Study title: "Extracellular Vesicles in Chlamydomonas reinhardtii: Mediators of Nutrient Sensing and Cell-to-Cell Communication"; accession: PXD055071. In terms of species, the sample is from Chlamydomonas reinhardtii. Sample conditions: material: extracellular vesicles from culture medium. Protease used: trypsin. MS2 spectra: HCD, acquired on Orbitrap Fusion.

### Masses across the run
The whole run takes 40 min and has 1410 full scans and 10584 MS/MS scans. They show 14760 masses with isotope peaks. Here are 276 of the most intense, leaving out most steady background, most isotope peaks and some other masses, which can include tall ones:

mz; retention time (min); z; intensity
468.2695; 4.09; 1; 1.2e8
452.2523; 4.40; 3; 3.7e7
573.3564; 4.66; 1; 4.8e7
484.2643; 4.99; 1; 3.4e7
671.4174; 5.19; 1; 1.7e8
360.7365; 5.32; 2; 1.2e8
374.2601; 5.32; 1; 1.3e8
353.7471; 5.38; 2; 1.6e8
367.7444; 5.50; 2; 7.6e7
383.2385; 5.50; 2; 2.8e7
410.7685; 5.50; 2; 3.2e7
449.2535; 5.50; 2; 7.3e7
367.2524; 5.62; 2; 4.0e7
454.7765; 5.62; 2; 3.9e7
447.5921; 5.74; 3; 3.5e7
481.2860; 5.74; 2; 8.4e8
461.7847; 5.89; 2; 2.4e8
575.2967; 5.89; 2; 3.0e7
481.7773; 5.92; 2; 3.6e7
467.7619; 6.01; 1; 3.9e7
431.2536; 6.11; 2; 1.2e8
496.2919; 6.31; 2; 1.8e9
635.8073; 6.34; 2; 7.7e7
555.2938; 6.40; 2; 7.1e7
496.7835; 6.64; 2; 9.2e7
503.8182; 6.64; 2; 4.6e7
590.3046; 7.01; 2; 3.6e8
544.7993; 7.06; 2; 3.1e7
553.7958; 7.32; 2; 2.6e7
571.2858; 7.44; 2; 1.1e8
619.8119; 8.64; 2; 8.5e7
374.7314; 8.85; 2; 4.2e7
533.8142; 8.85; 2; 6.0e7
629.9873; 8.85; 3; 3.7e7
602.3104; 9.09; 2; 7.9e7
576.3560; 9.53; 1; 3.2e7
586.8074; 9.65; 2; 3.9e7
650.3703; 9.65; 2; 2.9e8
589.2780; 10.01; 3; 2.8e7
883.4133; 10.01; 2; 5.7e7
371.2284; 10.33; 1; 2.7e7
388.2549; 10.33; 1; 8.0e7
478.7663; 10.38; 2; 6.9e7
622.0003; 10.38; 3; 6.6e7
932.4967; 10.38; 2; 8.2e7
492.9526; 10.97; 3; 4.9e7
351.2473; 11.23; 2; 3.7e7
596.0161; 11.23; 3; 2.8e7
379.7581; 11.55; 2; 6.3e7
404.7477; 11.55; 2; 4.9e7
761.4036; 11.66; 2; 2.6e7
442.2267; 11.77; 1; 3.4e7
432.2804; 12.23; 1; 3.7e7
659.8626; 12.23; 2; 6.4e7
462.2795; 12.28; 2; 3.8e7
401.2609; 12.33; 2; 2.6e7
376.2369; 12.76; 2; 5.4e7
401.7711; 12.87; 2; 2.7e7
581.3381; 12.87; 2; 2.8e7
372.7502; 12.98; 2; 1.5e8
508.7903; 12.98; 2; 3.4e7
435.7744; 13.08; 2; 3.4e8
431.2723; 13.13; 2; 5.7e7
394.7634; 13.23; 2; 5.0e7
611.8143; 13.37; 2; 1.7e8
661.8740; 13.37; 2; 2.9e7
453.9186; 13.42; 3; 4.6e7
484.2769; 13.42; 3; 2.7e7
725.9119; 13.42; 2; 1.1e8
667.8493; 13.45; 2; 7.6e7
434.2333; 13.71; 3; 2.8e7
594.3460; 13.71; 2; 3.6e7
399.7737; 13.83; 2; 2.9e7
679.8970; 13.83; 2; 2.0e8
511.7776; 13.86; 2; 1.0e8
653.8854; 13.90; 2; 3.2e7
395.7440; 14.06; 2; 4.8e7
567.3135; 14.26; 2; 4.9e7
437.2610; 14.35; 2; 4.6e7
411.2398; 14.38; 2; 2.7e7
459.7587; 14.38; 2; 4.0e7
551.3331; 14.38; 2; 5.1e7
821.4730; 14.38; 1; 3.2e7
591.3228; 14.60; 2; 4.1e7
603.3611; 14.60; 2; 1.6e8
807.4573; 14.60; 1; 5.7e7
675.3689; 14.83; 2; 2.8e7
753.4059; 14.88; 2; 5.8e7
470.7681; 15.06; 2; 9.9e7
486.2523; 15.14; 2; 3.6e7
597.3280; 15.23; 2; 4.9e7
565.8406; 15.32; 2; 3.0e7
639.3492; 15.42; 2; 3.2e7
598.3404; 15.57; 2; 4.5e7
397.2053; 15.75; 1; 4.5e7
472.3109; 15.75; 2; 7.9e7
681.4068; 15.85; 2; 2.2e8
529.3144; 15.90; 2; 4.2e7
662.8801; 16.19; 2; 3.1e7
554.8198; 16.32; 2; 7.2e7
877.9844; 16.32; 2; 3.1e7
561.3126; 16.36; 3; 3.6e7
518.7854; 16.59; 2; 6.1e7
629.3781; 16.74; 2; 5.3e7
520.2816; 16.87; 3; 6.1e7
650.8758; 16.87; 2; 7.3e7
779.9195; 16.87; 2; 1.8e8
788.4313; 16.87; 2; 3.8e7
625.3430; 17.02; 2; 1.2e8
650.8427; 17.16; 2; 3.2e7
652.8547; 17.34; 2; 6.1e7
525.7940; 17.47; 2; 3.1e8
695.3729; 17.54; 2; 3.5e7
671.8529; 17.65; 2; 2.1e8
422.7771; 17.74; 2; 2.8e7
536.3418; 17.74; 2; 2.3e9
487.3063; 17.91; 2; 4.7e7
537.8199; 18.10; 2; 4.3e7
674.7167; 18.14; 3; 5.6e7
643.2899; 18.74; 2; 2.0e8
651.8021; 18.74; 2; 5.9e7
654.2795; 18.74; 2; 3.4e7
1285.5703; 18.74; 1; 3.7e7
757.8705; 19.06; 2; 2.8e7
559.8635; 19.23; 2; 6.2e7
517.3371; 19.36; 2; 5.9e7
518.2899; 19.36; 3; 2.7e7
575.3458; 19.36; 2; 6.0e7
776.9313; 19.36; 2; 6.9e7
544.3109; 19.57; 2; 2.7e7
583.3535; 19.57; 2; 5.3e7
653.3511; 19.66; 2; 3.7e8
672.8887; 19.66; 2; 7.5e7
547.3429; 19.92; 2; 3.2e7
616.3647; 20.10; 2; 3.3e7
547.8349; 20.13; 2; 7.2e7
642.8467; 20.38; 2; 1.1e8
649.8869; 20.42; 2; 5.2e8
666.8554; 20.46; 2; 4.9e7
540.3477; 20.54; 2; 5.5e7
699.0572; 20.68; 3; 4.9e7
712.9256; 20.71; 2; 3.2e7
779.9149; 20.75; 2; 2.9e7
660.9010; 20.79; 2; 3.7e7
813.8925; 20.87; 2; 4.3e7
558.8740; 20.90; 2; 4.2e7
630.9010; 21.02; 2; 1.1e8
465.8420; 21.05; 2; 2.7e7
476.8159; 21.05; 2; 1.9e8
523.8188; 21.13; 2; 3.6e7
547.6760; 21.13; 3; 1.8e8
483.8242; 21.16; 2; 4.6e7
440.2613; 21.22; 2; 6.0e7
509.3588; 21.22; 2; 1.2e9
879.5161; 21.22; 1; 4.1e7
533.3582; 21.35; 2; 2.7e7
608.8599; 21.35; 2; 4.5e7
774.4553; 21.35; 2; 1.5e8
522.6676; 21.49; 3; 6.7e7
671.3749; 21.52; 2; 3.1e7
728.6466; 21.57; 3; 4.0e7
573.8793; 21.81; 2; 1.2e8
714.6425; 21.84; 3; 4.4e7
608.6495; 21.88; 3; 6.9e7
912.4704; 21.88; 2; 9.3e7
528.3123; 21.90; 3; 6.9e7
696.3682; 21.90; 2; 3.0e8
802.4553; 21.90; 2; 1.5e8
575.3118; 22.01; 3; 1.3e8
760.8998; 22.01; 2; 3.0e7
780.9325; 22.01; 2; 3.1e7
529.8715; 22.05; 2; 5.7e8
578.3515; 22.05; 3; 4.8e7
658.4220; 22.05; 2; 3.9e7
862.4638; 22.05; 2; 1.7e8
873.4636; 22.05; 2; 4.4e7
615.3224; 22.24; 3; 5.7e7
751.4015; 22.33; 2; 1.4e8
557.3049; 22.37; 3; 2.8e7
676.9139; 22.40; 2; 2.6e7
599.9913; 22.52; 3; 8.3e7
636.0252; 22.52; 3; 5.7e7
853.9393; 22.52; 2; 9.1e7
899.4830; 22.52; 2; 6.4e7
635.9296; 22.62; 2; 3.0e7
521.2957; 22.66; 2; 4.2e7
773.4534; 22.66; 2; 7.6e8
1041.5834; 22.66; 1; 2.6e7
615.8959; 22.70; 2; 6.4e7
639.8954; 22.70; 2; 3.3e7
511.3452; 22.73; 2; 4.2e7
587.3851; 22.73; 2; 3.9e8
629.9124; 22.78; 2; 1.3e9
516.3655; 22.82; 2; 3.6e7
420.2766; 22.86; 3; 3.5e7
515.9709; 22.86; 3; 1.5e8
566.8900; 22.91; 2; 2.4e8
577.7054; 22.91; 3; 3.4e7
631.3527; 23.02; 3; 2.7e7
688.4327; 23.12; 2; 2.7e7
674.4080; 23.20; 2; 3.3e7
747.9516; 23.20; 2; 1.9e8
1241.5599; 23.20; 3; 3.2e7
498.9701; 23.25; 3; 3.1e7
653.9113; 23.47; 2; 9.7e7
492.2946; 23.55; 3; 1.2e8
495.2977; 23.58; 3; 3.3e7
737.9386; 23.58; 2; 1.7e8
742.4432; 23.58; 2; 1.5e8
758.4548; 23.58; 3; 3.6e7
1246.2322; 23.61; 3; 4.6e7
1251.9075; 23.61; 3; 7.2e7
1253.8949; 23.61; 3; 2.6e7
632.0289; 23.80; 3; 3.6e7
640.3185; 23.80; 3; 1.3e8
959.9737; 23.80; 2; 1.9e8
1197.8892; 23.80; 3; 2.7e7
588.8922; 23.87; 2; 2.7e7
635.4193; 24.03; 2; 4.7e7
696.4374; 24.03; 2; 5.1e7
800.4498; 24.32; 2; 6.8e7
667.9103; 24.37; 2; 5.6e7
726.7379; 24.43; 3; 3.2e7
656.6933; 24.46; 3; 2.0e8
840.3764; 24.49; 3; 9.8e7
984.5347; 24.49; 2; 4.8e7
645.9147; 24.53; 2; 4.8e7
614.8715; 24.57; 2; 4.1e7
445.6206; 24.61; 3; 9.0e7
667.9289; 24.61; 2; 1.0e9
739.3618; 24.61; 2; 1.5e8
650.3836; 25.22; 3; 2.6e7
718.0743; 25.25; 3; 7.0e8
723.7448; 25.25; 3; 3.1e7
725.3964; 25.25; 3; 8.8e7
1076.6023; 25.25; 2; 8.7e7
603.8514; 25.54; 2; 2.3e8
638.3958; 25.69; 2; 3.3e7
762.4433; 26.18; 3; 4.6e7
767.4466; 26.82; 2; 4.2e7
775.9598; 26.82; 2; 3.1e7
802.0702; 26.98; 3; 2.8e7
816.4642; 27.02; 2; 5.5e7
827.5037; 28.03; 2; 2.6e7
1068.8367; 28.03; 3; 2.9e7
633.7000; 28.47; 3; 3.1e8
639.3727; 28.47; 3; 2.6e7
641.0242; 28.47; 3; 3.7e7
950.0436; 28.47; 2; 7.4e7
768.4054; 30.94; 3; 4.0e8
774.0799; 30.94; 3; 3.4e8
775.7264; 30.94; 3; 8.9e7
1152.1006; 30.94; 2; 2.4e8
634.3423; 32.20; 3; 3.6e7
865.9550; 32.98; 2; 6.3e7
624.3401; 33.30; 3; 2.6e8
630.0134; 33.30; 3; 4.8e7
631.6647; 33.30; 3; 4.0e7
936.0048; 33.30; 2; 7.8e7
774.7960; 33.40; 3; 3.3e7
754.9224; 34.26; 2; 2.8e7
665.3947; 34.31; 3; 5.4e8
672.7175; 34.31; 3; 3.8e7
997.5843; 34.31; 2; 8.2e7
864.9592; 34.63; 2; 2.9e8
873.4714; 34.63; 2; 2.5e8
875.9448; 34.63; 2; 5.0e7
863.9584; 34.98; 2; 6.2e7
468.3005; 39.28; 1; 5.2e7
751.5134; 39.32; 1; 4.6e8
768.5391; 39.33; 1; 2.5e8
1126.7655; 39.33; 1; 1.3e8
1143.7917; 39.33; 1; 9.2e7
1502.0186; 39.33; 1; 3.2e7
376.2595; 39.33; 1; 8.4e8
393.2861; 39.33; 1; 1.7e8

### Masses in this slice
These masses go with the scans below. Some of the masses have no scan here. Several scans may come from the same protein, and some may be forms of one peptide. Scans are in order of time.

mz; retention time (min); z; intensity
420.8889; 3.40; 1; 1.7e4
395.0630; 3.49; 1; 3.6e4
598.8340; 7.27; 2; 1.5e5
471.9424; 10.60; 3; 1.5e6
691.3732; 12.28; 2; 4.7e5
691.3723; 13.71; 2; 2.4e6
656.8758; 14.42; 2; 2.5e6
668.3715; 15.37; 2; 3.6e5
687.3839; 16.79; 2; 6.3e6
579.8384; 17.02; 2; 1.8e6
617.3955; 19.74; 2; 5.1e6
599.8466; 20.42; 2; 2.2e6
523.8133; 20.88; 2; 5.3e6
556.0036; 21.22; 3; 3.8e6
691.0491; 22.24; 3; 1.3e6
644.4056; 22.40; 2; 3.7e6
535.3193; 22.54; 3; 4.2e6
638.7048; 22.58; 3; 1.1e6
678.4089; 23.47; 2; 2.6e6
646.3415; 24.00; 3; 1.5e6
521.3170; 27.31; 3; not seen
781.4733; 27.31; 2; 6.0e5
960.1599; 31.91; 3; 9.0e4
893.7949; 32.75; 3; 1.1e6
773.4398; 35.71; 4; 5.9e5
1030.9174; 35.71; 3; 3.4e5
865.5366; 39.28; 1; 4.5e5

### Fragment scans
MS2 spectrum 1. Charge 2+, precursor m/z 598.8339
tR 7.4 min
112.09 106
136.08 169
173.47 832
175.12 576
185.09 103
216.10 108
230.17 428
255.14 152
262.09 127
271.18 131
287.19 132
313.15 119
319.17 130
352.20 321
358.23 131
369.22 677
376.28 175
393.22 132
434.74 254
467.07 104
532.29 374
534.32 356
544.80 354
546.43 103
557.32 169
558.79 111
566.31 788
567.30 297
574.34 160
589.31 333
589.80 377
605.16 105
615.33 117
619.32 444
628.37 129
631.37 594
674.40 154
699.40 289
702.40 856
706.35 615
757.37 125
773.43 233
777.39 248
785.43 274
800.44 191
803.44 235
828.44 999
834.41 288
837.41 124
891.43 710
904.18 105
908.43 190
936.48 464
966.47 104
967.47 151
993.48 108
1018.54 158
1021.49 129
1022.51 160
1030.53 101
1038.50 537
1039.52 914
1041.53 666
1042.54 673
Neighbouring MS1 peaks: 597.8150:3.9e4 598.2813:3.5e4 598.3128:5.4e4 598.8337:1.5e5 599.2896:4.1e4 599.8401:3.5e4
Putative peptide: [+229.1629]-GAGAAAAEPPR
Match confidence: near certain, 99%
Other contenders: none
Source protein: AAA+ ATPase domain-containing protein (CHLRE_14g627576v5, A0A2K3CYE9)
Ion assignments:
828.44 → b8
369.22 → y3
175.12 → y1
230.17 → tag ion
352.20 → y3-NH3
699.40 → b7
557.32 → b5
255.14 → y2-NH3
287.19 → b1
358.23 → b2
628.37 → b6
112.09 → immonium R-NH3

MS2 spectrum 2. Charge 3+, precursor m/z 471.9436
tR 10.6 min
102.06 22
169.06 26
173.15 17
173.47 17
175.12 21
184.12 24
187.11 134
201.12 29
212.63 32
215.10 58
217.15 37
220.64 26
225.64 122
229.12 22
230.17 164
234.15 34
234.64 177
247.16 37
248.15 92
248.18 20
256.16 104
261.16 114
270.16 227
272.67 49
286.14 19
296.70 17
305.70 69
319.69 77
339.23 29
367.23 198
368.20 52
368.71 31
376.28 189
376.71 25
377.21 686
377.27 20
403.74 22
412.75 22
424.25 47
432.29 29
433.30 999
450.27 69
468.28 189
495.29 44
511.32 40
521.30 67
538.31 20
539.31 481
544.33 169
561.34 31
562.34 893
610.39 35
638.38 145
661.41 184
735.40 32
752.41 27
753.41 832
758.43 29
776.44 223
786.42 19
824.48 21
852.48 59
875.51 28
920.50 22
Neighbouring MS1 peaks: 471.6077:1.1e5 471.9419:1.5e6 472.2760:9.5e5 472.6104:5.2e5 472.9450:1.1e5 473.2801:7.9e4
Putative peptide: [+229.1629]-HTAVDVEGK[+229.1629]
Match confidence: near certain, 99%
Other contenders: none
Source protein: glutamate--tRNA ligase (CHLRE_11g467547v5, A8JF35)
Ion assignments:
433.30 → y2
562.34 → y3
753.41 → b5
377.21 → b5(2+)
539.31 → b3
270.16 → b3(2+)
776.44 → y5
367.23 → b1
376.28 → y1
468.28 → b2
661.41 → y4
234.64 → b2(2+)
544.33 → y3-H2O
230.17 → tag ion
638.38 → b4
187.11 → internal-VD-CO
225.64 → b2-H2O(2+)
261.16 → b3-H2O(2+)
319.69 → b4(2+)
450.27 → b2-H2O
521.30 → b3-H2O
852.48 → b6
215.10 → internal-VD
272.67 → y3-H2O(2+)
511.32 → a3
217.15 → y2(2+)
610.39 → a4
735.40 → b5-H2O
201.12 → internal-VE-CO
758.43 → y5-H2O
339.23 → a1
875.51 → y6
184.12 → b1(2+)
102.06 → immonium E
229.12 → internal-VE
824.48 → a6
286.14 → internal-AVD

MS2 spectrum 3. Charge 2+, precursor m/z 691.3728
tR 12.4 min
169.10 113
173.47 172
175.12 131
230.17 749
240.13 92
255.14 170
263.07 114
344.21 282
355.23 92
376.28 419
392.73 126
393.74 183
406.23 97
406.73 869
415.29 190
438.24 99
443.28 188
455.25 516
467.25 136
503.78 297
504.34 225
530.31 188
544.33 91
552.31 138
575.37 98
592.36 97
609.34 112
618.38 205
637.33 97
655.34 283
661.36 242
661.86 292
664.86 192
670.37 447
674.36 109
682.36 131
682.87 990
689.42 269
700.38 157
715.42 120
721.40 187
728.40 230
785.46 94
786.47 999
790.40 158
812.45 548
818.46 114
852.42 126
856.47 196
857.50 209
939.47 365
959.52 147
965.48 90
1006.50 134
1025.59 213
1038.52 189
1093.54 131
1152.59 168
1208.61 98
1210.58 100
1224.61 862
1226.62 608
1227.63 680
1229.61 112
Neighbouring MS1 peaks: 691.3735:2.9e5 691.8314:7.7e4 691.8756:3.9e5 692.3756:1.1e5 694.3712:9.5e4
Putative peptide: [+229.1629]-NVSMESEK[+229.1629]
Match confidence: near certain, 99%
Other contenders: none
Source protein: Clathrin heavy chain (CHLRE_02g101400v5, A0A2K3E2B8)
Ion assignments:
682.87 → precursor-NH3(2+)
230.17 → tag ion
376.28 → y1
939.47 → y6
344.21 → b1
661.36 → b4
415.29 → a2
1038.52 → y7
530.31 → b3
443.28 → b2
721.40 → y4
790.40 → b5
682.36 → precursor-H2O(2+)
852.42 → y5
592.36 → y3

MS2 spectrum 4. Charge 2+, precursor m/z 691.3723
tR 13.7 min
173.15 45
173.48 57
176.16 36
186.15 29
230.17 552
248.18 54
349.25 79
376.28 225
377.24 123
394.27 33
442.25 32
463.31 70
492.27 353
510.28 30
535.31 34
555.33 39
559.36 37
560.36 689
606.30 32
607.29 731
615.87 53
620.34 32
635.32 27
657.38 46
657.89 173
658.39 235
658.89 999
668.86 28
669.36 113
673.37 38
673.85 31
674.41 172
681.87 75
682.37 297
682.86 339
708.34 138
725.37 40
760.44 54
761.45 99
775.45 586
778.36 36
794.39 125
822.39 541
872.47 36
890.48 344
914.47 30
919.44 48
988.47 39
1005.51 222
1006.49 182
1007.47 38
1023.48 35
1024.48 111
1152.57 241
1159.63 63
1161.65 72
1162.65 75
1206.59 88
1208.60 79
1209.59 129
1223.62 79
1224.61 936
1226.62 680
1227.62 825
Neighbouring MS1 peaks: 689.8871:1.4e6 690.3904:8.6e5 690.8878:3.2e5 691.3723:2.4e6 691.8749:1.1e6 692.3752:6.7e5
Putative peptide: [+229.1629]-FDDTNPSK[+229.1629]
Match confidence: near certain, 99%
Other contenders: none
Source protein: glutamate--tRNA ligase (CHLRE_11g467547v5, A8JF35)
Ion assignments:
607.29 → b3
560.36 → y3
775.45 → y5
230.17 → tag ion
822.39 → b5
492.27 → b2
890.48 → y6
682.86 → precursor-NH3(2+)
682.37 → precursor-H2O(2+)
376.28 → y1
1005.51 → y7
674.41 → y4
708.34 → b4
794.39 → a5
377.24 → b1
349.25 → a1
463.31 → y2
919.44 → b6
657.38 → y4-NH3
872.47 → y6-H2O

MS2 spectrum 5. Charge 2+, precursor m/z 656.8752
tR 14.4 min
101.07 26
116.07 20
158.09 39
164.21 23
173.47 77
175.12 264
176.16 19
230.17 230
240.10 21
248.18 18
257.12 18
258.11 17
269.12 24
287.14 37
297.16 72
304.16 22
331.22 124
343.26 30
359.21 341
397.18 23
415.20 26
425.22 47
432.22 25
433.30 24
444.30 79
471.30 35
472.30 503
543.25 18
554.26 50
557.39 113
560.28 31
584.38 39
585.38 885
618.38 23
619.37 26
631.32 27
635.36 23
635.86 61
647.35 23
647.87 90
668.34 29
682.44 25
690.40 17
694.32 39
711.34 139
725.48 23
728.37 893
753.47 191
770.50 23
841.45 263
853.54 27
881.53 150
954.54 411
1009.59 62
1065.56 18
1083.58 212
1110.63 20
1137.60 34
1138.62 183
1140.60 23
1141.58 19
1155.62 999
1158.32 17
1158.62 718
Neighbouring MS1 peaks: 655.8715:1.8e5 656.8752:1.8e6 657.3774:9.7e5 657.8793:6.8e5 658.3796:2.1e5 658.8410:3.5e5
Putative peptide: [+229.1629]-ELIPAQQER
Match confidence: near certain, 99%
Other contenders: none
Source protein: Citrate synthase (CHLRE_12g514750v5, A8JHC9)
Ion assignments:
728.37 → y6
585.38 → b3
472.30 → b2
954.54 → y8
359.21 → b1
175.12 → y1
841.45 → y7
230.17 → tag ion
753.47 → b5
881.53 → b6
711.34 → y6-NH3
331.22 → a1
557.39 → a3
647.87 → precursor-H2O(2+)
444.30 → a2
297.16 → internal-PAQ
1009.59 → b7
554.26 → internal-PAQQE
425.22 → internal-PAQQ
158.09 → y1-NH3
287.14 → y2-NH3
560.28 → y4
631.32 → y5
853.54 → a6
101.07 → immonium Q
415.20 → y3-NH3
682.44 → b4
432.22 → y3
725.48 → a5
304.16 → y2
240.10 → internal-QE-H2O
257.12 → internal-QQ
543.25 → y4-NH3
258.11 → internal-QE

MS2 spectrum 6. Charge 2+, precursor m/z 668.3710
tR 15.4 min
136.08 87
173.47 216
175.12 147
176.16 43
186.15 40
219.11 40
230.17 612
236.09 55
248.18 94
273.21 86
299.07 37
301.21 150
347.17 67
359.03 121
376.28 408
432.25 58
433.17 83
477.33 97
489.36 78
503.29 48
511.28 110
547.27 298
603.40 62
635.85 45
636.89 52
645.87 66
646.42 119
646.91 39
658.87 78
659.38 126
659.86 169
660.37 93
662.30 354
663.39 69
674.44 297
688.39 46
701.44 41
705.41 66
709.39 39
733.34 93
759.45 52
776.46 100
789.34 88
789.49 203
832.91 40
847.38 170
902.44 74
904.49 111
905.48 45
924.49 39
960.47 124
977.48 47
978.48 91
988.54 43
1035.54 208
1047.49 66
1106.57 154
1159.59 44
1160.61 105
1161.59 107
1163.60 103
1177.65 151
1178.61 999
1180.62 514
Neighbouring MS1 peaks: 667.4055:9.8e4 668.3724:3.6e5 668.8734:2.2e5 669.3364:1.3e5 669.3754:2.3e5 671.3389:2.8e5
Putative peptide: [+229.1629]-AMDDANLK[+229.1629]
Match confidence: near certain, 99%
Other contenders: none
Source protein: Uncharacterized protein (CHLRE_02g080600v5, A0A2K3E0I1)
Ion assignments:
230.17 → tag ion
376.28 → y1
662.30 → b4
547.27 → b3
674.44 → y4
1035.54 → y7
847.38 → b6
659.86 → precursor-NH3(2+)
301.21 → b1
960.47 → b7
904.49 → y6
733.34 → b5
273.21 → a1
489.36 → y2
603.40 → y3
432.25 → b2

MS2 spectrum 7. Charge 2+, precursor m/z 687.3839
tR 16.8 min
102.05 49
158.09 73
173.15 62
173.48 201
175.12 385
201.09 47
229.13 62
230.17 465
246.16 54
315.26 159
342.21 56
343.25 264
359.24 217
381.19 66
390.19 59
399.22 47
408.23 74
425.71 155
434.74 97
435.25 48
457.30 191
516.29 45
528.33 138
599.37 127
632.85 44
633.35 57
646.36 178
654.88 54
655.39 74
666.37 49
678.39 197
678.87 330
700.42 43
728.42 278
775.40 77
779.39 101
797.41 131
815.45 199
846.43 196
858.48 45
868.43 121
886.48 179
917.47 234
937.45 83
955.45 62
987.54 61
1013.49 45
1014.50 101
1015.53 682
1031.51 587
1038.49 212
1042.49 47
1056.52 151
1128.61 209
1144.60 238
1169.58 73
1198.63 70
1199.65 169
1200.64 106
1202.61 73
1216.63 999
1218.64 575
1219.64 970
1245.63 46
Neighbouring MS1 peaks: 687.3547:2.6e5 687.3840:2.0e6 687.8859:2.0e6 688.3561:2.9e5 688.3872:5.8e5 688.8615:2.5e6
Putative peptide: [+229.1629]-LNAAESAELAR
Match confidence: near certain, 99%
Other contenders: none
Source protein: Clathrin heavy chain (CHLRE_02g101400v5, A0A2K3E2B8)
Ion assignments:
1015.53 → b8
1031.51 → y10
230.17 → tag ion
175.12 → y1
678.87 → precursor-NH3(2+)
728.42 → b5
343.25 → b1
917.47 → y9
359.24 → y3
1128.61 → b9
815.45 → b6
846.43 → y8
457.30 → b2
886.48 → b7
646.36 → y6
1199.65 → b10
315.26 → a1
528.33 → b3
599.37 → b4
775.40 → y7
158.09 → y1-NH3
229.13 → y2-NH3
987.54 → a8
342.21 → y3-NH3
246.16 → y2
102.05 → immonium E
201.09 → internal-AE
1013.49 → y10-H2O
858.48 → a7
700.42 → a5

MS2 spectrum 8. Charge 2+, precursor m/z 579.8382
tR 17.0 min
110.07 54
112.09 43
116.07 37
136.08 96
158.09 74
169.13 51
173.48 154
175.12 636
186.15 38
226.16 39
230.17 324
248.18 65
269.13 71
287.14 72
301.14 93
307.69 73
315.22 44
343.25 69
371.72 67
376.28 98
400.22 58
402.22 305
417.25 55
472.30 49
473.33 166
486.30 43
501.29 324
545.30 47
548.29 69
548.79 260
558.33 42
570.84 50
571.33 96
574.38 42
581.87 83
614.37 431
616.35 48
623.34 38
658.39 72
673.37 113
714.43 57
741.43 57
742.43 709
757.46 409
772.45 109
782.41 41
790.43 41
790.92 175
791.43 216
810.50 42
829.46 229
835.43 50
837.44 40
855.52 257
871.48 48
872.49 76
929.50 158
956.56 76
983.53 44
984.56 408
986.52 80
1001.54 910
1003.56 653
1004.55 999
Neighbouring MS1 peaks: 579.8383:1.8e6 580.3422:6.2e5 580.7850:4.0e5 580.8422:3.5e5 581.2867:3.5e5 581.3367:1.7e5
Putative peptide: [+229.1629]-GDVIQLER
Match confidence: near certain, 99%
Other contenders: none
Source protein: glutamate--tRNA ligase (CHLRE_11g467547v5, A8JF35)
Ion assignments:
742.43 → b5
175.12 → y1
614.37 → b4
757.46 → y6
984.56 → b7
230.17 → tag ion
501.29 → b3
402.22 → b2
855.52 → b6
571.33 → precursor-NH3(2+)
956.56 → a7
872.49 → y7
158.09 → y1-NH3
658.39 → y5
287.14 → y2-NH3
400.22 → y3-NH3
417.25 → y3
570.84 → precursor-H2O(2+)
545.30 → y4
112.09 → immonium R-NH3

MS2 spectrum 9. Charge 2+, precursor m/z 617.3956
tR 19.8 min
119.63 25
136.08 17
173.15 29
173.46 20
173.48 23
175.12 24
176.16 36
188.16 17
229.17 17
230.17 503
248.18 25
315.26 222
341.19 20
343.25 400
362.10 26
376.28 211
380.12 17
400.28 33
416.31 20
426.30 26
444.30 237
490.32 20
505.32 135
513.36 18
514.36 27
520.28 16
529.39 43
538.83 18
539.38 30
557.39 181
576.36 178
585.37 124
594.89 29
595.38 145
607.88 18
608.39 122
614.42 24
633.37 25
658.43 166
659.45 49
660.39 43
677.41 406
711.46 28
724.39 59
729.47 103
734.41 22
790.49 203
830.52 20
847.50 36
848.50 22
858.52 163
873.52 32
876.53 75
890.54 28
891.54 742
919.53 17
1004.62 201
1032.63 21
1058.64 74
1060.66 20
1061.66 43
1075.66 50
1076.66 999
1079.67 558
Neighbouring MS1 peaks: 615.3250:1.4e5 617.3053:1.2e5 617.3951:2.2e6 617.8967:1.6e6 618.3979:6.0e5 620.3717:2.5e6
Putative peptide: [+229.1629]-ITITAEK[+229.1629]
Match confidence: near certain, 99%
Other contenders: none
Source protein: Uncharacterized protein (CHLRE_02g080600v5, A0A2K3E0I1)
Ion assignments:
891.54 → y6
230.17 → tag ion
677.41 → y4
343.25 → b1
444.30 → b2
315.26 → a1
376.28 → y1
790.49 → y5
557.39 → b3
576.36 → y3
658.43 → b4
858.52 → b6
505.32 → y2
608.39 → precursor-H2O(2+)
729.47 → b5
529.39 → a3
873.52 → y6-H2O
539.38 → b3-H2O
711.46 → b5-H2O
426.30 → b2-H2O
830.52 → a6
416.31 → a2

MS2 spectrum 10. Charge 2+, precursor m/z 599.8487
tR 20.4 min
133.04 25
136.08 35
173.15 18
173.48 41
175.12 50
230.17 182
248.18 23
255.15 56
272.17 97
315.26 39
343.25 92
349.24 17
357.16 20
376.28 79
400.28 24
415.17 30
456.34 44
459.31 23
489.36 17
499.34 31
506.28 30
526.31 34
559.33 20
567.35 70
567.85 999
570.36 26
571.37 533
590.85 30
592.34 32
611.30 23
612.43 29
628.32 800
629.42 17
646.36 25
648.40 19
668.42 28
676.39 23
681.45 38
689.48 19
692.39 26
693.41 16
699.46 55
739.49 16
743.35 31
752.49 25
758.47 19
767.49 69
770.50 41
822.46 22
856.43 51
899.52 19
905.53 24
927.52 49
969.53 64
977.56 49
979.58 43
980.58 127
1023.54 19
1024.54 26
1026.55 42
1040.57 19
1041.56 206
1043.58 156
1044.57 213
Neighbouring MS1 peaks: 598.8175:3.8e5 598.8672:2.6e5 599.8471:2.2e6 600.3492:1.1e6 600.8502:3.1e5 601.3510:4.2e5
Putative peptide: [+229.1629]-LIDPVC[+57.0215]PR
Match confidence: very likely, 90%
Other contenders: none
Source protein: glutamate--tRNA ligase (CHLRE_11g467547v5, A8JF35)
Ion assignments:
628.32 → y5
571.37 → b3
230.17 → tag ion
272.17 → y2
343.25 → b1
767.49 → b5
255.15 → y2-NH3
856.43 → y7
175.12 → y1
927.52 → b6
456.34 → b2
315.26 → a1
743.35 → y6
415.17 → y3-NH3
590.85 → precursor-H2O(2+)
668.42 → b4
133.04 → immonium C(cam)
611.30 → y5-NH3
357.16 → internal-PVC[+57.0215]
899.52 → a6
739.49 → a5

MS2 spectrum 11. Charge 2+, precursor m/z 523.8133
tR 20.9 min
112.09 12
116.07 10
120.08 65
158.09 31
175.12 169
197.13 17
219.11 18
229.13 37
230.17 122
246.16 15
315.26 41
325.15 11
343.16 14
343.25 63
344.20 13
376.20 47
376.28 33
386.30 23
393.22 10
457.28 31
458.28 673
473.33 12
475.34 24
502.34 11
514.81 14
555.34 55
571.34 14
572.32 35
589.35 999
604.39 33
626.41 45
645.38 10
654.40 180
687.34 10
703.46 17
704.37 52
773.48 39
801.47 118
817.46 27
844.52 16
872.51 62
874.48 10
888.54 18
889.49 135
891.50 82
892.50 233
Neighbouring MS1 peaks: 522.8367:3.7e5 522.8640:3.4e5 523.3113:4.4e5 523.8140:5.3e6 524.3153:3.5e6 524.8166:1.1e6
Putative peptide: [+229.1629]-IDPVFAR
Match confidence: near certain, 99%
Other contenders: none
Source protein: HVA22-like protein (CHLRE_03g177500v5, A8IDS5)
Ion assignments:
589.35 → y5
458.28 → b2
654.40 → b4
175.12 → y1
230.17 → tag ion
801.47 → b5
120.08 → immonium F
343.25 → b1
872.51 → b6
555.34 → b3
704.37 → y6
376.20 → y3-NH3
626.41 → a4
315.26 → a1
773.48 → a5
229.13 → y2-NH3
572.32 → y5-NH3
158.09 → y1-NH3
219.11 → internal-FA
197.13 → internal-PV
844.52 → a6
246.16 → y2
514.81 → precursor-H2O(2+)
344.20 → internal-PVF
112.09 → immonium R-NH3
687.34 → y6-NH3
393.22 → y3

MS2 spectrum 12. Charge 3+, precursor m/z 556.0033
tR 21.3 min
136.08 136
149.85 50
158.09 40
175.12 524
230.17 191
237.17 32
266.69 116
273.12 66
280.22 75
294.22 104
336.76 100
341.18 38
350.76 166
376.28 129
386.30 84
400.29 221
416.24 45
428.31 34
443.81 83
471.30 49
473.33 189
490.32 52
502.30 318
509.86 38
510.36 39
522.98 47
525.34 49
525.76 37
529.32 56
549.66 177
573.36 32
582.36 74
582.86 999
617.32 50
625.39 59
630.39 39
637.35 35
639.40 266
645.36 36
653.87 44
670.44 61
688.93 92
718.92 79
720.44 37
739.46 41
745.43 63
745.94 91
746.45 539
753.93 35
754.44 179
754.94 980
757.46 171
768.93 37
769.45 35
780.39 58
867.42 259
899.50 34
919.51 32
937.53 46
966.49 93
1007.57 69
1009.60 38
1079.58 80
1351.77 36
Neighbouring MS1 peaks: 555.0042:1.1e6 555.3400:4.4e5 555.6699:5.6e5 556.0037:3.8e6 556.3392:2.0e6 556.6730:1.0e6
Putative peptide: [+229.1629]-K[+229.1629]LVSYDIVDR
Match confidence: near certain, 99%
Other contenders: none
Source protein: Uncharacterized protein (CHLRE_02g080600v5, A0A2K3E0I1)
Ion assignments:
582.86 → b6(2+)
746.45 → b9(2+)
175.12 → y1
502.30 → y4
639.40 → b7(2+)
867.42 → y7
400.29 → b3(2+)
230.17 → tag ion
350.76 → b2(2+)
136.08 → immonium Y
294.22 → b1(2+)
966.49 → y8
688.93 → b8(2+)
443.81 → b4(2+)
1079.58 → y9
273.12 → y2-NH3
780.39 → y6
525.34 → b5(2+)
158.09 → y1-NH3
630.39 → b7-H2O(2+)

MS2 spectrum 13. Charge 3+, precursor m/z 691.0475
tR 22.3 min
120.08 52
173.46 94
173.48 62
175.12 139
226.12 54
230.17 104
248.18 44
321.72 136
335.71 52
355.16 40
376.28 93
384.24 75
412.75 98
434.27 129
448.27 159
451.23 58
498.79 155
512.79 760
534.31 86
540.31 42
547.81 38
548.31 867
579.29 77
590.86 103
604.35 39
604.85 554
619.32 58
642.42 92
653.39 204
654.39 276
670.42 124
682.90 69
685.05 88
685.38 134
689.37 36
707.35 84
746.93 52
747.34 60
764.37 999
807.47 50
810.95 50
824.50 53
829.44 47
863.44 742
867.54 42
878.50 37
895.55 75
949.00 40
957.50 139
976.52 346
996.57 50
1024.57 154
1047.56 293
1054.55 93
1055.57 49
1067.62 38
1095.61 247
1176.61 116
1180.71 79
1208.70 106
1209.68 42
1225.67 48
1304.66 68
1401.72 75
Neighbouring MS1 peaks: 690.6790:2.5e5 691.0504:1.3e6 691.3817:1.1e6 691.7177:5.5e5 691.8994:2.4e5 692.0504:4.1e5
Putative peptide: [+229.1629]-RGNLPGAEALVGQQFER
Match confidence: near certain, 99%
Other contenders: none
Source protein: Clathrin heavy chain (CHLRE_02g101400v5, A0A2K3E2B8)
Ion assignments:
764.37 → y6
548.31 → b9(2+)
512.79 → b8(2+)
863.44 → y7
604.85 → b10(2+)
976.52 → y8
1047.56 → y9
654.39 → b11(2+)
1095.61 → b9
448.27 → b7(2+)
1024.57 → b8
175.12 → y1
685.38 → precursor-NH3(3+)
670.42 → b4
1176.61 → y10
1208.70 → b10
230.17 → tag ion
412.75 → b6(2+)
642.42 → a4
685.05 → precursor-H2O(3+)
707.35 → y5
1180.71 → a10
579.29 → y4
1401.72 → y13
384.24 → b5(2+)
682.90 → b12(2+)
1304.66 → y12
747.34 → y6-NH3
451.23 → y3
226.12 → y3(2+)
824.50 → b6
746.93 → b13(2+)
335.71 → b4(2+)
120.08 → immonium F
807.47 → b6-NH3
810.95 → b14(2+)
540.31 → b3-NH3
355.16 → internal-PGAE
1067.62 → a9
878.50 → b7-NH3

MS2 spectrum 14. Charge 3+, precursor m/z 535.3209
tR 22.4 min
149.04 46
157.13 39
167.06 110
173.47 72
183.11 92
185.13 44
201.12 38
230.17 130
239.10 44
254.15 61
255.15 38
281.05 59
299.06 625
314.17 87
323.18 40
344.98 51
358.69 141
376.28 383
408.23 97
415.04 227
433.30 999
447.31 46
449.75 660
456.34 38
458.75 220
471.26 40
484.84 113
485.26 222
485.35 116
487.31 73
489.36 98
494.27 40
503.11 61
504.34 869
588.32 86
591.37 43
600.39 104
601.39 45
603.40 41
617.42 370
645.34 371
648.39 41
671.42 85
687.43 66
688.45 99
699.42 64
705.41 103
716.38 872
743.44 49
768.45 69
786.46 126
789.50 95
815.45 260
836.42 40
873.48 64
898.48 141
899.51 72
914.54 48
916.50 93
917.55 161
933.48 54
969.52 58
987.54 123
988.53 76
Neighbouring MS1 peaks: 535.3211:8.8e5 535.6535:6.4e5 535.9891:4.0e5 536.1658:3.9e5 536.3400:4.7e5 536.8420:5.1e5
Putative peptide: [+229.1629]-DAATGAVTALAGK[+229.1629]
Match confidence: near certain, 99%
Other contenders: none
Source protein: glutamate--tRNA ligase (CHLRE_11g467547v5, A8JF35)
Ion assignments:
433.30 → y2
716.38 → b6
504.34 → y3
376.28 → y1
645.34 → b5
617.42 → y4
815.45 → b7
898.48 → b8-H2O
230.17 → tag ion
987.54 → b9
600.39 → y4-NH3
688.45 → y5
789.50 → y6
916.50 → b8
183.11 → internal-VT-H2O
588.32 → b4
671.42 → y5-NH3
487.31 → y3-NH3
969.52 → b9-H2O
185.13 → internal-AL
157.13 → internal-AL-CO
201.12 → internal-VT

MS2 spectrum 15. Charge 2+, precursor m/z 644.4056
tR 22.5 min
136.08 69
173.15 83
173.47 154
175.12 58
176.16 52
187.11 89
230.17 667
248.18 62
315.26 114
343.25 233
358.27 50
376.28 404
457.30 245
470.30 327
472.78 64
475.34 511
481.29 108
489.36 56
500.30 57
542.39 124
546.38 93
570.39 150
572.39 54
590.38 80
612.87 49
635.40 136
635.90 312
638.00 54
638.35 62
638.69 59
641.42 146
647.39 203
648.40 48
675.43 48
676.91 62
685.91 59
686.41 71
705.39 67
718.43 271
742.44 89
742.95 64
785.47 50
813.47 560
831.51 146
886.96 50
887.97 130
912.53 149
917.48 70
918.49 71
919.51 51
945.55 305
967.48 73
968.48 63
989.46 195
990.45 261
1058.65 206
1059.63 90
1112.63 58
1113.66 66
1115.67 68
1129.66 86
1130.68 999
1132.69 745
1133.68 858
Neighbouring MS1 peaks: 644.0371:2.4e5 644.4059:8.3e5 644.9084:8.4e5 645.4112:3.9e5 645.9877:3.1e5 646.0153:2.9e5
Putative peptide: [+229.1629]-LNLAGDVK[+229.1629]
Match confidence: near certain, 99%
Other contenders: none
Source protein: glutamate--tRNA ligase (CHLRE_11g467547v5, A8JF35)
Ion assignments:
230.17 → tag ion
813.47 → b6
475.34 → y2
376.28 → y1
635.90 → precursor-NH3(2+)
945.55 → y7
718.43 → y5
457.30 → b2
343.25 → b1
647.39 → y4
570.39 → b3
912.53 → b7
641.42 → b4
831.51 → y6
635.40 → precursor-H2O(2+)
542.39 → a3
315.26 → a1
590.38 → y3
358.27 → y1-H2O
785.47 → a6

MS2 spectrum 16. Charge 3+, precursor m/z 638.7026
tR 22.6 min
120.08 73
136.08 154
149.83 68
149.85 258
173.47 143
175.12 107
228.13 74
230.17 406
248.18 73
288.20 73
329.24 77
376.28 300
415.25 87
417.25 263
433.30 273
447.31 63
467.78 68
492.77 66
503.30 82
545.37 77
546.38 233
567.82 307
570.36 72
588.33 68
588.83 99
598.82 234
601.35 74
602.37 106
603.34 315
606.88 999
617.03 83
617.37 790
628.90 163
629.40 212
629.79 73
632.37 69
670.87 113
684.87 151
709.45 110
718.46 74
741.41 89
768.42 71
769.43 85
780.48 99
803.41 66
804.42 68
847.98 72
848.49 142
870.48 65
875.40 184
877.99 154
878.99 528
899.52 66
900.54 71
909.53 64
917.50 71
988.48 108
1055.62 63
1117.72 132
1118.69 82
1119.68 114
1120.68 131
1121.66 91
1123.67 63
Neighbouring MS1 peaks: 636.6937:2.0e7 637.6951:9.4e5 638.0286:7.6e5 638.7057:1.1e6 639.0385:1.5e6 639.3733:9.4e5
Putative peptide: [+229.1629]-MK[+229.1629]DTAEAYLGK[+229.1629]
Match confidence: near certain, 99%
Other contenders: none
Source protein: Uncharacterized protein (CHLRE_02g080600v5, A0A2K3E0I1)
Ion assignments:
230.17 → tag ion
603.34 → b7(2+)
567.82 → b6(2+)
376.28 → y1
433.30 → y2
417.25 → b3(2+)
598.82 → y9(2+)
546.38 → y3
136.08 → immonium Y
684.87 → b8(2+)
709.45 → y4
780.48 → y5
741.41 → b9(2+)
503.30 → b5(2+)
718.46 → b2
467.78 → b4(2+)
909.53 → y6

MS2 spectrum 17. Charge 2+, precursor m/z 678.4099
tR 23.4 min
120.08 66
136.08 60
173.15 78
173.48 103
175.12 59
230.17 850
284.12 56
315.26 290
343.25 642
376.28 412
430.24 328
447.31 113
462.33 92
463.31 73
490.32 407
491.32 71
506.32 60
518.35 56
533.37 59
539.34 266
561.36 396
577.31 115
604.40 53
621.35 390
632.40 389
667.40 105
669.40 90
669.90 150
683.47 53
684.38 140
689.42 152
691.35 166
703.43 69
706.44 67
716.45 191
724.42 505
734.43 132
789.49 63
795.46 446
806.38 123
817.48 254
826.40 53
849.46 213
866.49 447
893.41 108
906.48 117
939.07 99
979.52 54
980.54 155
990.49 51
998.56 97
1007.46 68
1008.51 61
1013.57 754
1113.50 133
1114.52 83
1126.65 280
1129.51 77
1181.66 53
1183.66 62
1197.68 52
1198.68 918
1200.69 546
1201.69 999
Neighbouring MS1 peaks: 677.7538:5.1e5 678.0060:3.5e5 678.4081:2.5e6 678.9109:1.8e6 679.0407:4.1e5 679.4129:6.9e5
Putative peptide: [+229.1629]-LFAAGQYK[+229.1629]
Match confidence: near certain, 99%
Other contenders: none
Source protein: Clathrin heavy chain (CHLRE_02g101400v5, A0A2K3E2B8)
Ion assignments:
230.17 → tag ion
1013.57 → y7
343.25 → b1
724.42 → y4
866.49 → y6
795.46 → y5
376.28 → y1
490.32 → b2
561.36 → b3
632.40 → b4
315.26 → a1
539.34 → y2
817.48 → b6
980.54 → b7
689.42 → b5
669.90 → precursor-NH3(2+)
667.40 → y3
462.33 → a2
669.40 → precursor-H2O(2+)
120.08 → immonium F
136.08 → immonium Y
533.37 → a3
604.40 → a4

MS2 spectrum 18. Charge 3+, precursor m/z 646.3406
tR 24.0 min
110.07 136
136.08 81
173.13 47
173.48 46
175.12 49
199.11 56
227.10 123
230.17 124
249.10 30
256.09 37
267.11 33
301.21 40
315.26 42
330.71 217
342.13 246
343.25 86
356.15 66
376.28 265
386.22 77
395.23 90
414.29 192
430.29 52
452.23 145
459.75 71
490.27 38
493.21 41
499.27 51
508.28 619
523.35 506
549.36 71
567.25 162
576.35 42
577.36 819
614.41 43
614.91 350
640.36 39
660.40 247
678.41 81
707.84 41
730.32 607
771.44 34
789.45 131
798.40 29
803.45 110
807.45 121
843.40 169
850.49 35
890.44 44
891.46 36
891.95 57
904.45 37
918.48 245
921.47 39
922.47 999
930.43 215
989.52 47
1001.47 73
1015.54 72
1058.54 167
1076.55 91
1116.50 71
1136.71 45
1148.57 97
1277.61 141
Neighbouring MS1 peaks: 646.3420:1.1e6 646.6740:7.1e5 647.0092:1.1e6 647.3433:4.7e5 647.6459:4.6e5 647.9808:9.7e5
Putative peptide: [+229.1629]-ISFTEDPEEHFK[+229.1629]
Match confidence: near certain, 99%
Other contenders: none
Source protein: Clathrin heavy chain (CHLRE_02g101400v5, A0A2K3E2B8)
Ion assignments:
922.47 → b6
577.36 → b3
508.28 → y6(2+)
523.35 → y2
376.28 → y1
660.40 → y3
342.13 → internal-EDP
918.48 → y5
330.71 → y3(2+)
1277.61 → b9
110.07 → immonium H
789.45 → y4
230.17 → tag ion
227.10 → internal-PE
807.45 → b5
1148.57 → b8
395.23 → y4(2+)
343.25 → b1
678.41 → b4
386.22 → y4-H2O(2+)
1015.54 → y6
549.36 → a3
459.75 → y5(2+)
356.15 → internal-PEE
199.11 → internal-PE-CO
430.29 → b2
499.27 → y6-H2O(2+)
315.26 → a1
707.84 → b10(2+)
493.21 → internal-PEEH
771.44 → y4-H2O
267.11 → internal-EH
249.10 → internal-EH-H2O

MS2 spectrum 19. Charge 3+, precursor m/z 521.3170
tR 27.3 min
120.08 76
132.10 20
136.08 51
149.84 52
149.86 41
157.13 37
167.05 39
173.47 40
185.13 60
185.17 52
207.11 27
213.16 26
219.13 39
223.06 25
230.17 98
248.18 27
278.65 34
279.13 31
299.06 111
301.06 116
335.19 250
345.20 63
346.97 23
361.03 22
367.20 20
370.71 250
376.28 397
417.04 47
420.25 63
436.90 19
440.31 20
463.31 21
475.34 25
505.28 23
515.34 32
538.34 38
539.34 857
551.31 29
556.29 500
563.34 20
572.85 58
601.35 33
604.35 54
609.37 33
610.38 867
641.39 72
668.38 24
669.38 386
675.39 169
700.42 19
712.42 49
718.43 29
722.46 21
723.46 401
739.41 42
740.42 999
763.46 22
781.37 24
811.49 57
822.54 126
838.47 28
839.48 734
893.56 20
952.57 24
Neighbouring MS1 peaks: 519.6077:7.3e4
Putative peptide: [+229.1629]-DPNLAVIAYK[+229.1629]
Match confidence: near certain, 99%
Other contenders: none
Source protein: Clathrin heavy chain (CHLRE_02g101400v5, A0A2K3E2B8)
Ion assignments:
740.42 → b5
610.38 → y3
539.34 → y2
839.48 → b6
556.29 → b3
723.46 → y4
376.28 → y1
669.38 → b4
230.17 → tag ion
641.39 → a4
345.20 → b1
185.13 → internal-LA
811.49 → a6
185.17 → internal-VI-CO
136.08 → immonium Y
712.42 → a5
157.13 → internal-LA-CO
609.37 → y9(2+)
213.16 → internal-VI
952.57 → b7
893.56 → y6

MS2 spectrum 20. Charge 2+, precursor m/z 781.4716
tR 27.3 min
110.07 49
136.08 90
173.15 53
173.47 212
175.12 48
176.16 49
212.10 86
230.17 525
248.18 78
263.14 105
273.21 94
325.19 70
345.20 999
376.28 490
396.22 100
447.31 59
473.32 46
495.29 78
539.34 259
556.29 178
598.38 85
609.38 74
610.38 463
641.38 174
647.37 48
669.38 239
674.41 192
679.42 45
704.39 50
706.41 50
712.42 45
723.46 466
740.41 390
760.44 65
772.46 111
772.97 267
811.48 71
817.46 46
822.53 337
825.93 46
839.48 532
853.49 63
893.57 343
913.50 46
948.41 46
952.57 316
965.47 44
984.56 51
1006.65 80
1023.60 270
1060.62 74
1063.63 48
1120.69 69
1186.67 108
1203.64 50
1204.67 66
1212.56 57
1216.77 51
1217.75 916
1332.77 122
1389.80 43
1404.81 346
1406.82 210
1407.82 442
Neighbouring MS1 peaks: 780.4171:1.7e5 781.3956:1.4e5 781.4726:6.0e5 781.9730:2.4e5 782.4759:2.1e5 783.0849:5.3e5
The same neutral mass as scan 19, in a different charge state and at about the same time. Shared peaks include that scan's b6, b7, y1, y2, y3, y4, y6 and y9(2+).
Putative peptide: [+229.1629]-DPNLAVIAYK[+229.1629]
Match confidence: near certain, 99%
Other contenders: none
Source protein: Clathrin heavy chain (CHLRE_02g101400v5, A0A2K3E2B8)
Ion assignments:
345.20 → b1
1217.75 → y9
839.48 → b6
230.17 → tag ion
376.28 → y1
723.46 → y4
610.38 → y3
740.41 → b5
893.57 → y6
822.53 → y5
952.57 → b7
1023.60 → b8
772.97 → precursor-NH3(2+)
539.34 → y2
669.38 → b4
556.29 → b3
641.38 → a4
772.46 → precursor-H2O(2+)
1186.67 → b9
396.22 → internal-PNLA
136.08 → immonium Y
212.10 → internal-PN
1006.65 → y7
495.29 → internal-PNLAV
609.38 → y9(2+)
325.19 → internal-PNL
1120.69 → y8
712.42 → a5

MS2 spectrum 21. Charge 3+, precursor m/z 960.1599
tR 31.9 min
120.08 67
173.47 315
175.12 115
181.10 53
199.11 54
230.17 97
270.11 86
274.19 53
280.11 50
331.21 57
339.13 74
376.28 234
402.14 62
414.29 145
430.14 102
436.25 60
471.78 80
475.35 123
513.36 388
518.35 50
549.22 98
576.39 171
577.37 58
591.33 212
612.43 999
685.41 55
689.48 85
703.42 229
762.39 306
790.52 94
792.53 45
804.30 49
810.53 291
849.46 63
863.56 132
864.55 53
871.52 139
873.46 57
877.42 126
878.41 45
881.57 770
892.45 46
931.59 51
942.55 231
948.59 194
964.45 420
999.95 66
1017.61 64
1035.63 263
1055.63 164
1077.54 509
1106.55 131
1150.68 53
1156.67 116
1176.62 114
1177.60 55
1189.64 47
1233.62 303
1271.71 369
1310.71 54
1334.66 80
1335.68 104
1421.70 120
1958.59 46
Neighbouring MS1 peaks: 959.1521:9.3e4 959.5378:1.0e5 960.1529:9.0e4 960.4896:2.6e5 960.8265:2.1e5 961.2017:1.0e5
Putative peptide: [+229.1629]-ALVVPTAPGDC[+57.0215]FSTGVISDGNPYGVR
Match confidence: near certain, 99%
Other contenders: none
Source protein: malate dehydrogenase (NADP(+)) (NADP-mdh, Q9FNS5)
Ion assignments:
612.43 → b4
881.57 → b7
1077.54 → y10
964.45 → y9
513.36 → b3
762.39 → y7
1233.62 → y12
810.53 → b6
1035.63 → b9
591.33 → y5
414.29 → b2
863.56 → b7-H2O
877.42 → y8
1421.70 → y14
175.12 → y1
430.14 → internal-PGDC[+57.0215]
230.17 → tag ion
270.11 → internal-PGD
1334.66 → y13
120.08 → immonium F
331.21 → y3
199.11 → internal-PT
1310.71 → b11
274.19 → y2
181.10 → internal-PT-H2O
1150.68 → b10
792.53 → b6-H2O

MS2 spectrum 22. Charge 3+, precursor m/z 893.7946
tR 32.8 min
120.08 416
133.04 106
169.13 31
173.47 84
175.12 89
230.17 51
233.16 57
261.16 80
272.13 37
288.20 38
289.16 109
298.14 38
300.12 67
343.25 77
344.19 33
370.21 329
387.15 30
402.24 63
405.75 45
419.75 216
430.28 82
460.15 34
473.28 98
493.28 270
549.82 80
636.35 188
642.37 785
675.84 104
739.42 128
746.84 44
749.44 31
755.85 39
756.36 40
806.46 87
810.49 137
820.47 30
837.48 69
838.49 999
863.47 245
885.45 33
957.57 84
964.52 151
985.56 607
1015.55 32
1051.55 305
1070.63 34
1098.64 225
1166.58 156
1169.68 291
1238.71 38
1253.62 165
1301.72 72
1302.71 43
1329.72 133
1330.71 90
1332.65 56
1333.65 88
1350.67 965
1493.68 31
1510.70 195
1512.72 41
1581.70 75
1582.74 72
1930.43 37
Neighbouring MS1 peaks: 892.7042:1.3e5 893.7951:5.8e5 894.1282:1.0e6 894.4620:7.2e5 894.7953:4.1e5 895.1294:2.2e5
Putative peptide: [+229.1629]-ISPDPVFLAC[+57.0215]PSDSTGGIYAINR
Match confidence: near certain, 99%
Other contenders: none
Source protein: Clathrin heavy chain (CHLRE_02g101400v5, A0A2K3E2B8)
Ion assignments:
838.49 → b6
1350.67 → y13
642.37 → b4
985.56 → b7
120.08 → immonium F
1051.55 → y10
1169.68 → b9
863.47 → y8
1098.64 → b8
1510.70 → y14
636.35 → y5
1253.62 → y12
1166.58 → y11
964.52 → y9
1329.72 → b10
739.42 → b5
289.16 → y2
133.04 → immonium C(cam)
675.84 → y13(2+)
473.28 → y4
175.12 → y1
1333.65 → y13-NH3
806.46 → y7
957.57 → a7
430.28 → b2
261.16 → internal-FL
343.25 → b1
300.12 → internal-SPD
402.24 → y3
233.16 → internal-FL-CO
1332.65 → y13-H2O
230.17 → tag ion
746.84 → y14-H2O(2+)
756.36 → y14(2+) M+1
755.85 → y14(2+)
272.13 → y2-NH3
460.15 → internal-C[+57.0215]PSD
344.19 → internal-PVF
1493.68 → y14-NH3
749.44 → y6
387.15 → internal-PSDS
820.47 → b6-H2O

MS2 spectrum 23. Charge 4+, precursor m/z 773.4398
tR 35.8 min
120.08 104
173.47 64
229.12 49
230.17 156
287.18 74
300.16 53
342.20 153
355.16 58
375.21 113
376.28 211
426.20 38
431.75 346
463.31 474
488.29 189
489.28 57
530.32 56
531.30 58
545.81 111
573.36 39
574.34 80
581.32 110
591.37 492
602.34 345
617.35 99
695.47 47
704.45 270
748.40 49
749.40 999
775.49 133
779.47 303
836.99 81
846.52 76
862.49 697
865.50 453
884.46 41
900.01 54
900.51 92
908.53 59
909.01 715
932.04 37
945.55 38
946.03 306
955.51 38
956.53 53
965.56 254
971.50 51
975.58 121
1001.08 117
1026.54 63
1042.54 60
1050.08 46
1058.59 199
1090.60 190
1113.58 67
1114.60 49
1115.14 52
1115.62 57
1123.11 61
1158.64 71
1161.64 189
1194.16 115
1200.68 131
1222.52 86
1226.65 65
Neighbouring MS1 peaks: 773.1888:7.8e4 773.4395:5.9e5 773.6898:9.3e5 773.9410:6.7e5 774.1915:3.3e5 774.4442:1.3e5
Putative peptide: [+229.1629]-EATAFLLDALSGDK[+229.1629]PEQAALQSK[+229.1629]
Match confidence: near certain, 99%
Other contenders: none
Source protein: Clathrin heavy chain (CHLRE_02g101400v5, A0A2K3E2B8)
Ion assignments:
749.40 → b5
909.01 → y13(2+)
862.49 → b6
591.37 → y3
463.31 → y2
865.50 → y12(2+)
602.34 → b4
946.03 → b14(2+)
779.47 → y10(2+)
704.45 → y4
965.56 → y14(2+)
376.28 → y1
1058.59 → y16(2+)
1090.60 → b8
1161.64 → b9
230.17 → tag ion
342.20 → internal-LLD
775.49 → y5
1200.68 → y9
975.58 → b7
1001.08 → y15(2+)
1194.16 → b19(2+)
120.08 → immonium F
617.35 → internal-SGDK[+229.1629]
900.51 → y13-H2O(2+) M+1
836.99 → y11(2+)
574.34 → y3-NH3
846.52 → y6
287.18 → y3-H2O(2+)
1123.11 → b17(2+)
355.16 → internal-PEQ
531.30 → b3
530.32 → internal-GDK[+229.1629]
900.01 → y13-H2O(2+)
300.16 → internal-LDA
1115.14 → y17(2+)
229.12 → internal-LD
1114.60 → b17-NH3(2+)
1050.08 → b16-H2O(2+)
573.36 → y3-H2O
426.20 → internal-PEQA

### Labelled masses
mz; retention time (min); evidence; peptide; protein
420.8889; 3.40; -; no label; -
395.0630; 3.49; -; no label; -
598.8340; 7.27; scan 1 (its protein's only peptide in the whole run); [+229.1629]-GAGAAAAEPPR; AAA+ ATPase domain-containing protein (A0A2K3CYE9) (rests on one peptide)
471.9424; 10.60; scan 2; [+229.1629]-HTAVDVEGK[+229.1629]; glutamate--tRNA ligase (A8JF35)
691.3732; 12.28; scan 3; [+229.1629]-NVSMESEK[+229.1629]; Clathrin heavy chain (A0A2K3E2B8)
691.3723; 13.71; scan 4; [+229.1629]-FDDTNPSK[+229.1629]; glutamate--tRNA ligase (A8JF35)
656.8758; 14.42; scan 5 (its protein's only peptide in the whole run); [+229.1629]-ELIPAQQER; Citrate synthase (A8JHC9) (rests on one peptide)
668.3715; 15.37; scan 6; [+229.1629]-AMDDANLK[+229.1629]; Uncharacterized protein (A0A2K3E0I1)
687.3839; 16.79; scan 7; [+229.1629]-LNAAESAELAR; Clathrin heavy chain (A0A2K3E2B8)
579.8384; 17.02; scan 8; [+229.1629]-GDVIQLER; glutamate--tRNA ligase (A8JF35)
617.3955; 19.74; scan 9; [+229.1629]-ITITAEK[+229.1629]; Uncharacterized protein (A0A2K3E0I1)
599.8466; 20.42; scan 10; [+229.1629]-LIDPVC[+57.0215]PR; glutamate--tRNA ligase (A8JF35)
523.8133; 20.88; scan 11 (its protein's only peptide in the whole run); [+229.1629]-IDPVFAR; HVA22-like protein (A8IDS5) (rests on one peptide)
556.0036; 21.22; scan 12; [+229.1629]-K[+229.1629]LVSYDIVDR; Uncharacterized protein (A0A2K3E0I1)
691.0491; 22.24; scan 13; [+229.1629]-RGNLPGAEALVGQQFER; Clathrin heavy chain (A0A2K3E2B8)
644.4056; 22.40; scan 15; [+229.1629]-LNLAGDVK[+229.1629]; glutamate--tRNA ligase (A8JF35)
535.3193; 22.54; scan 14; [+229.1629]-DAATGAVTALAGK[+229.1629]; glutamate--tRNA ligase (A8JF35)
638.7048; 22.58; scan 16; [+229.1629]-MK[+229.1629]DTAEAYLGK[+229.1629]; Uncharacterized protein (A0A2K3E0I1)
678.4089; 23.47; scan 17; [+229.1629]-LFAAGQYK[+229.1629]; Clathrin heavy chain (A0A2K3E2B8)
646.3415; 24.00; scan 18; [+229.1629]-ISFTEDPEEHFK[+229.1629]; Clathrin heavy chain (A0A2K3E2B8)
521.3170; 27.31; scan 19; [+229.1629]-DPNLAVIAYK[+229.1629]; Clathrin heavy chain (A0A2K3E2B8)
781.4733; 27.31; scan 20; [+229.1629]-DPNLAVIAYK[+229.1629]; Clathrin heavy chain (A0A2K3E2B8)
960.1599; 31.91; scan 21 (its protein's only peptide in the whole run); [+229.1629]-ALVVPTAPGDC[+57.0215]FSTGVISDGNPYGVR; NADP-mdh (rests on one peptide)
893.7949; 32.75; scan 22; [+229.1629]-ISPDPVFLAC[+57.0215]PSDSTGGIYAINR; Clathrin heavy chain (A0A2K3E2B8)
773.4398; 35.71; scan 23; [+229.1629]-EATAFLLDALSGDK[+229.1629]PEQAALQSK[+229.1629]; Clathrin heavy chain (A0A2K3E2B8)
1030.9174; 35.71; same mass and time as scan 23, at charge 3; [+229.1629]-EATAFLLDALSGDK[+229.1629]PEQAALQSK[+229.1629]; Clathrin heavy chain (A0A2K3E2B8)
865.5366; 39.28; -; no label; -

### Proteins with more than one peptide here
- Scans 2, 4, 8, 10, 14 and 15: 6 peptides of glutamate--tRNA ligase (CHLRE_11g467547v5, A8JF35). These scans cover residues 272-279, 541-557, 626-646 and 712-719 of its 763 residues.
- Scans 3, 7, 13, 17, 18, 19, 20, 22 and 23: 8 peptides of Clathrin heavy chain (CHLRE_02g101400v5, A0A2K3E2B8). These scans cover residues 27-34, 308-330, 364-388, 437-447, 572-594, 730-741 and 924-933 of its 1711 residues.
- Scans 6, 9, 12 and 16: 4 peptides of Uncharacterized protein (CHLRE_02g080600v5, A0A2K3E0I1). These scans cover residues 141-150, 180-190, 372-379 and 553-559 of its 686 residues.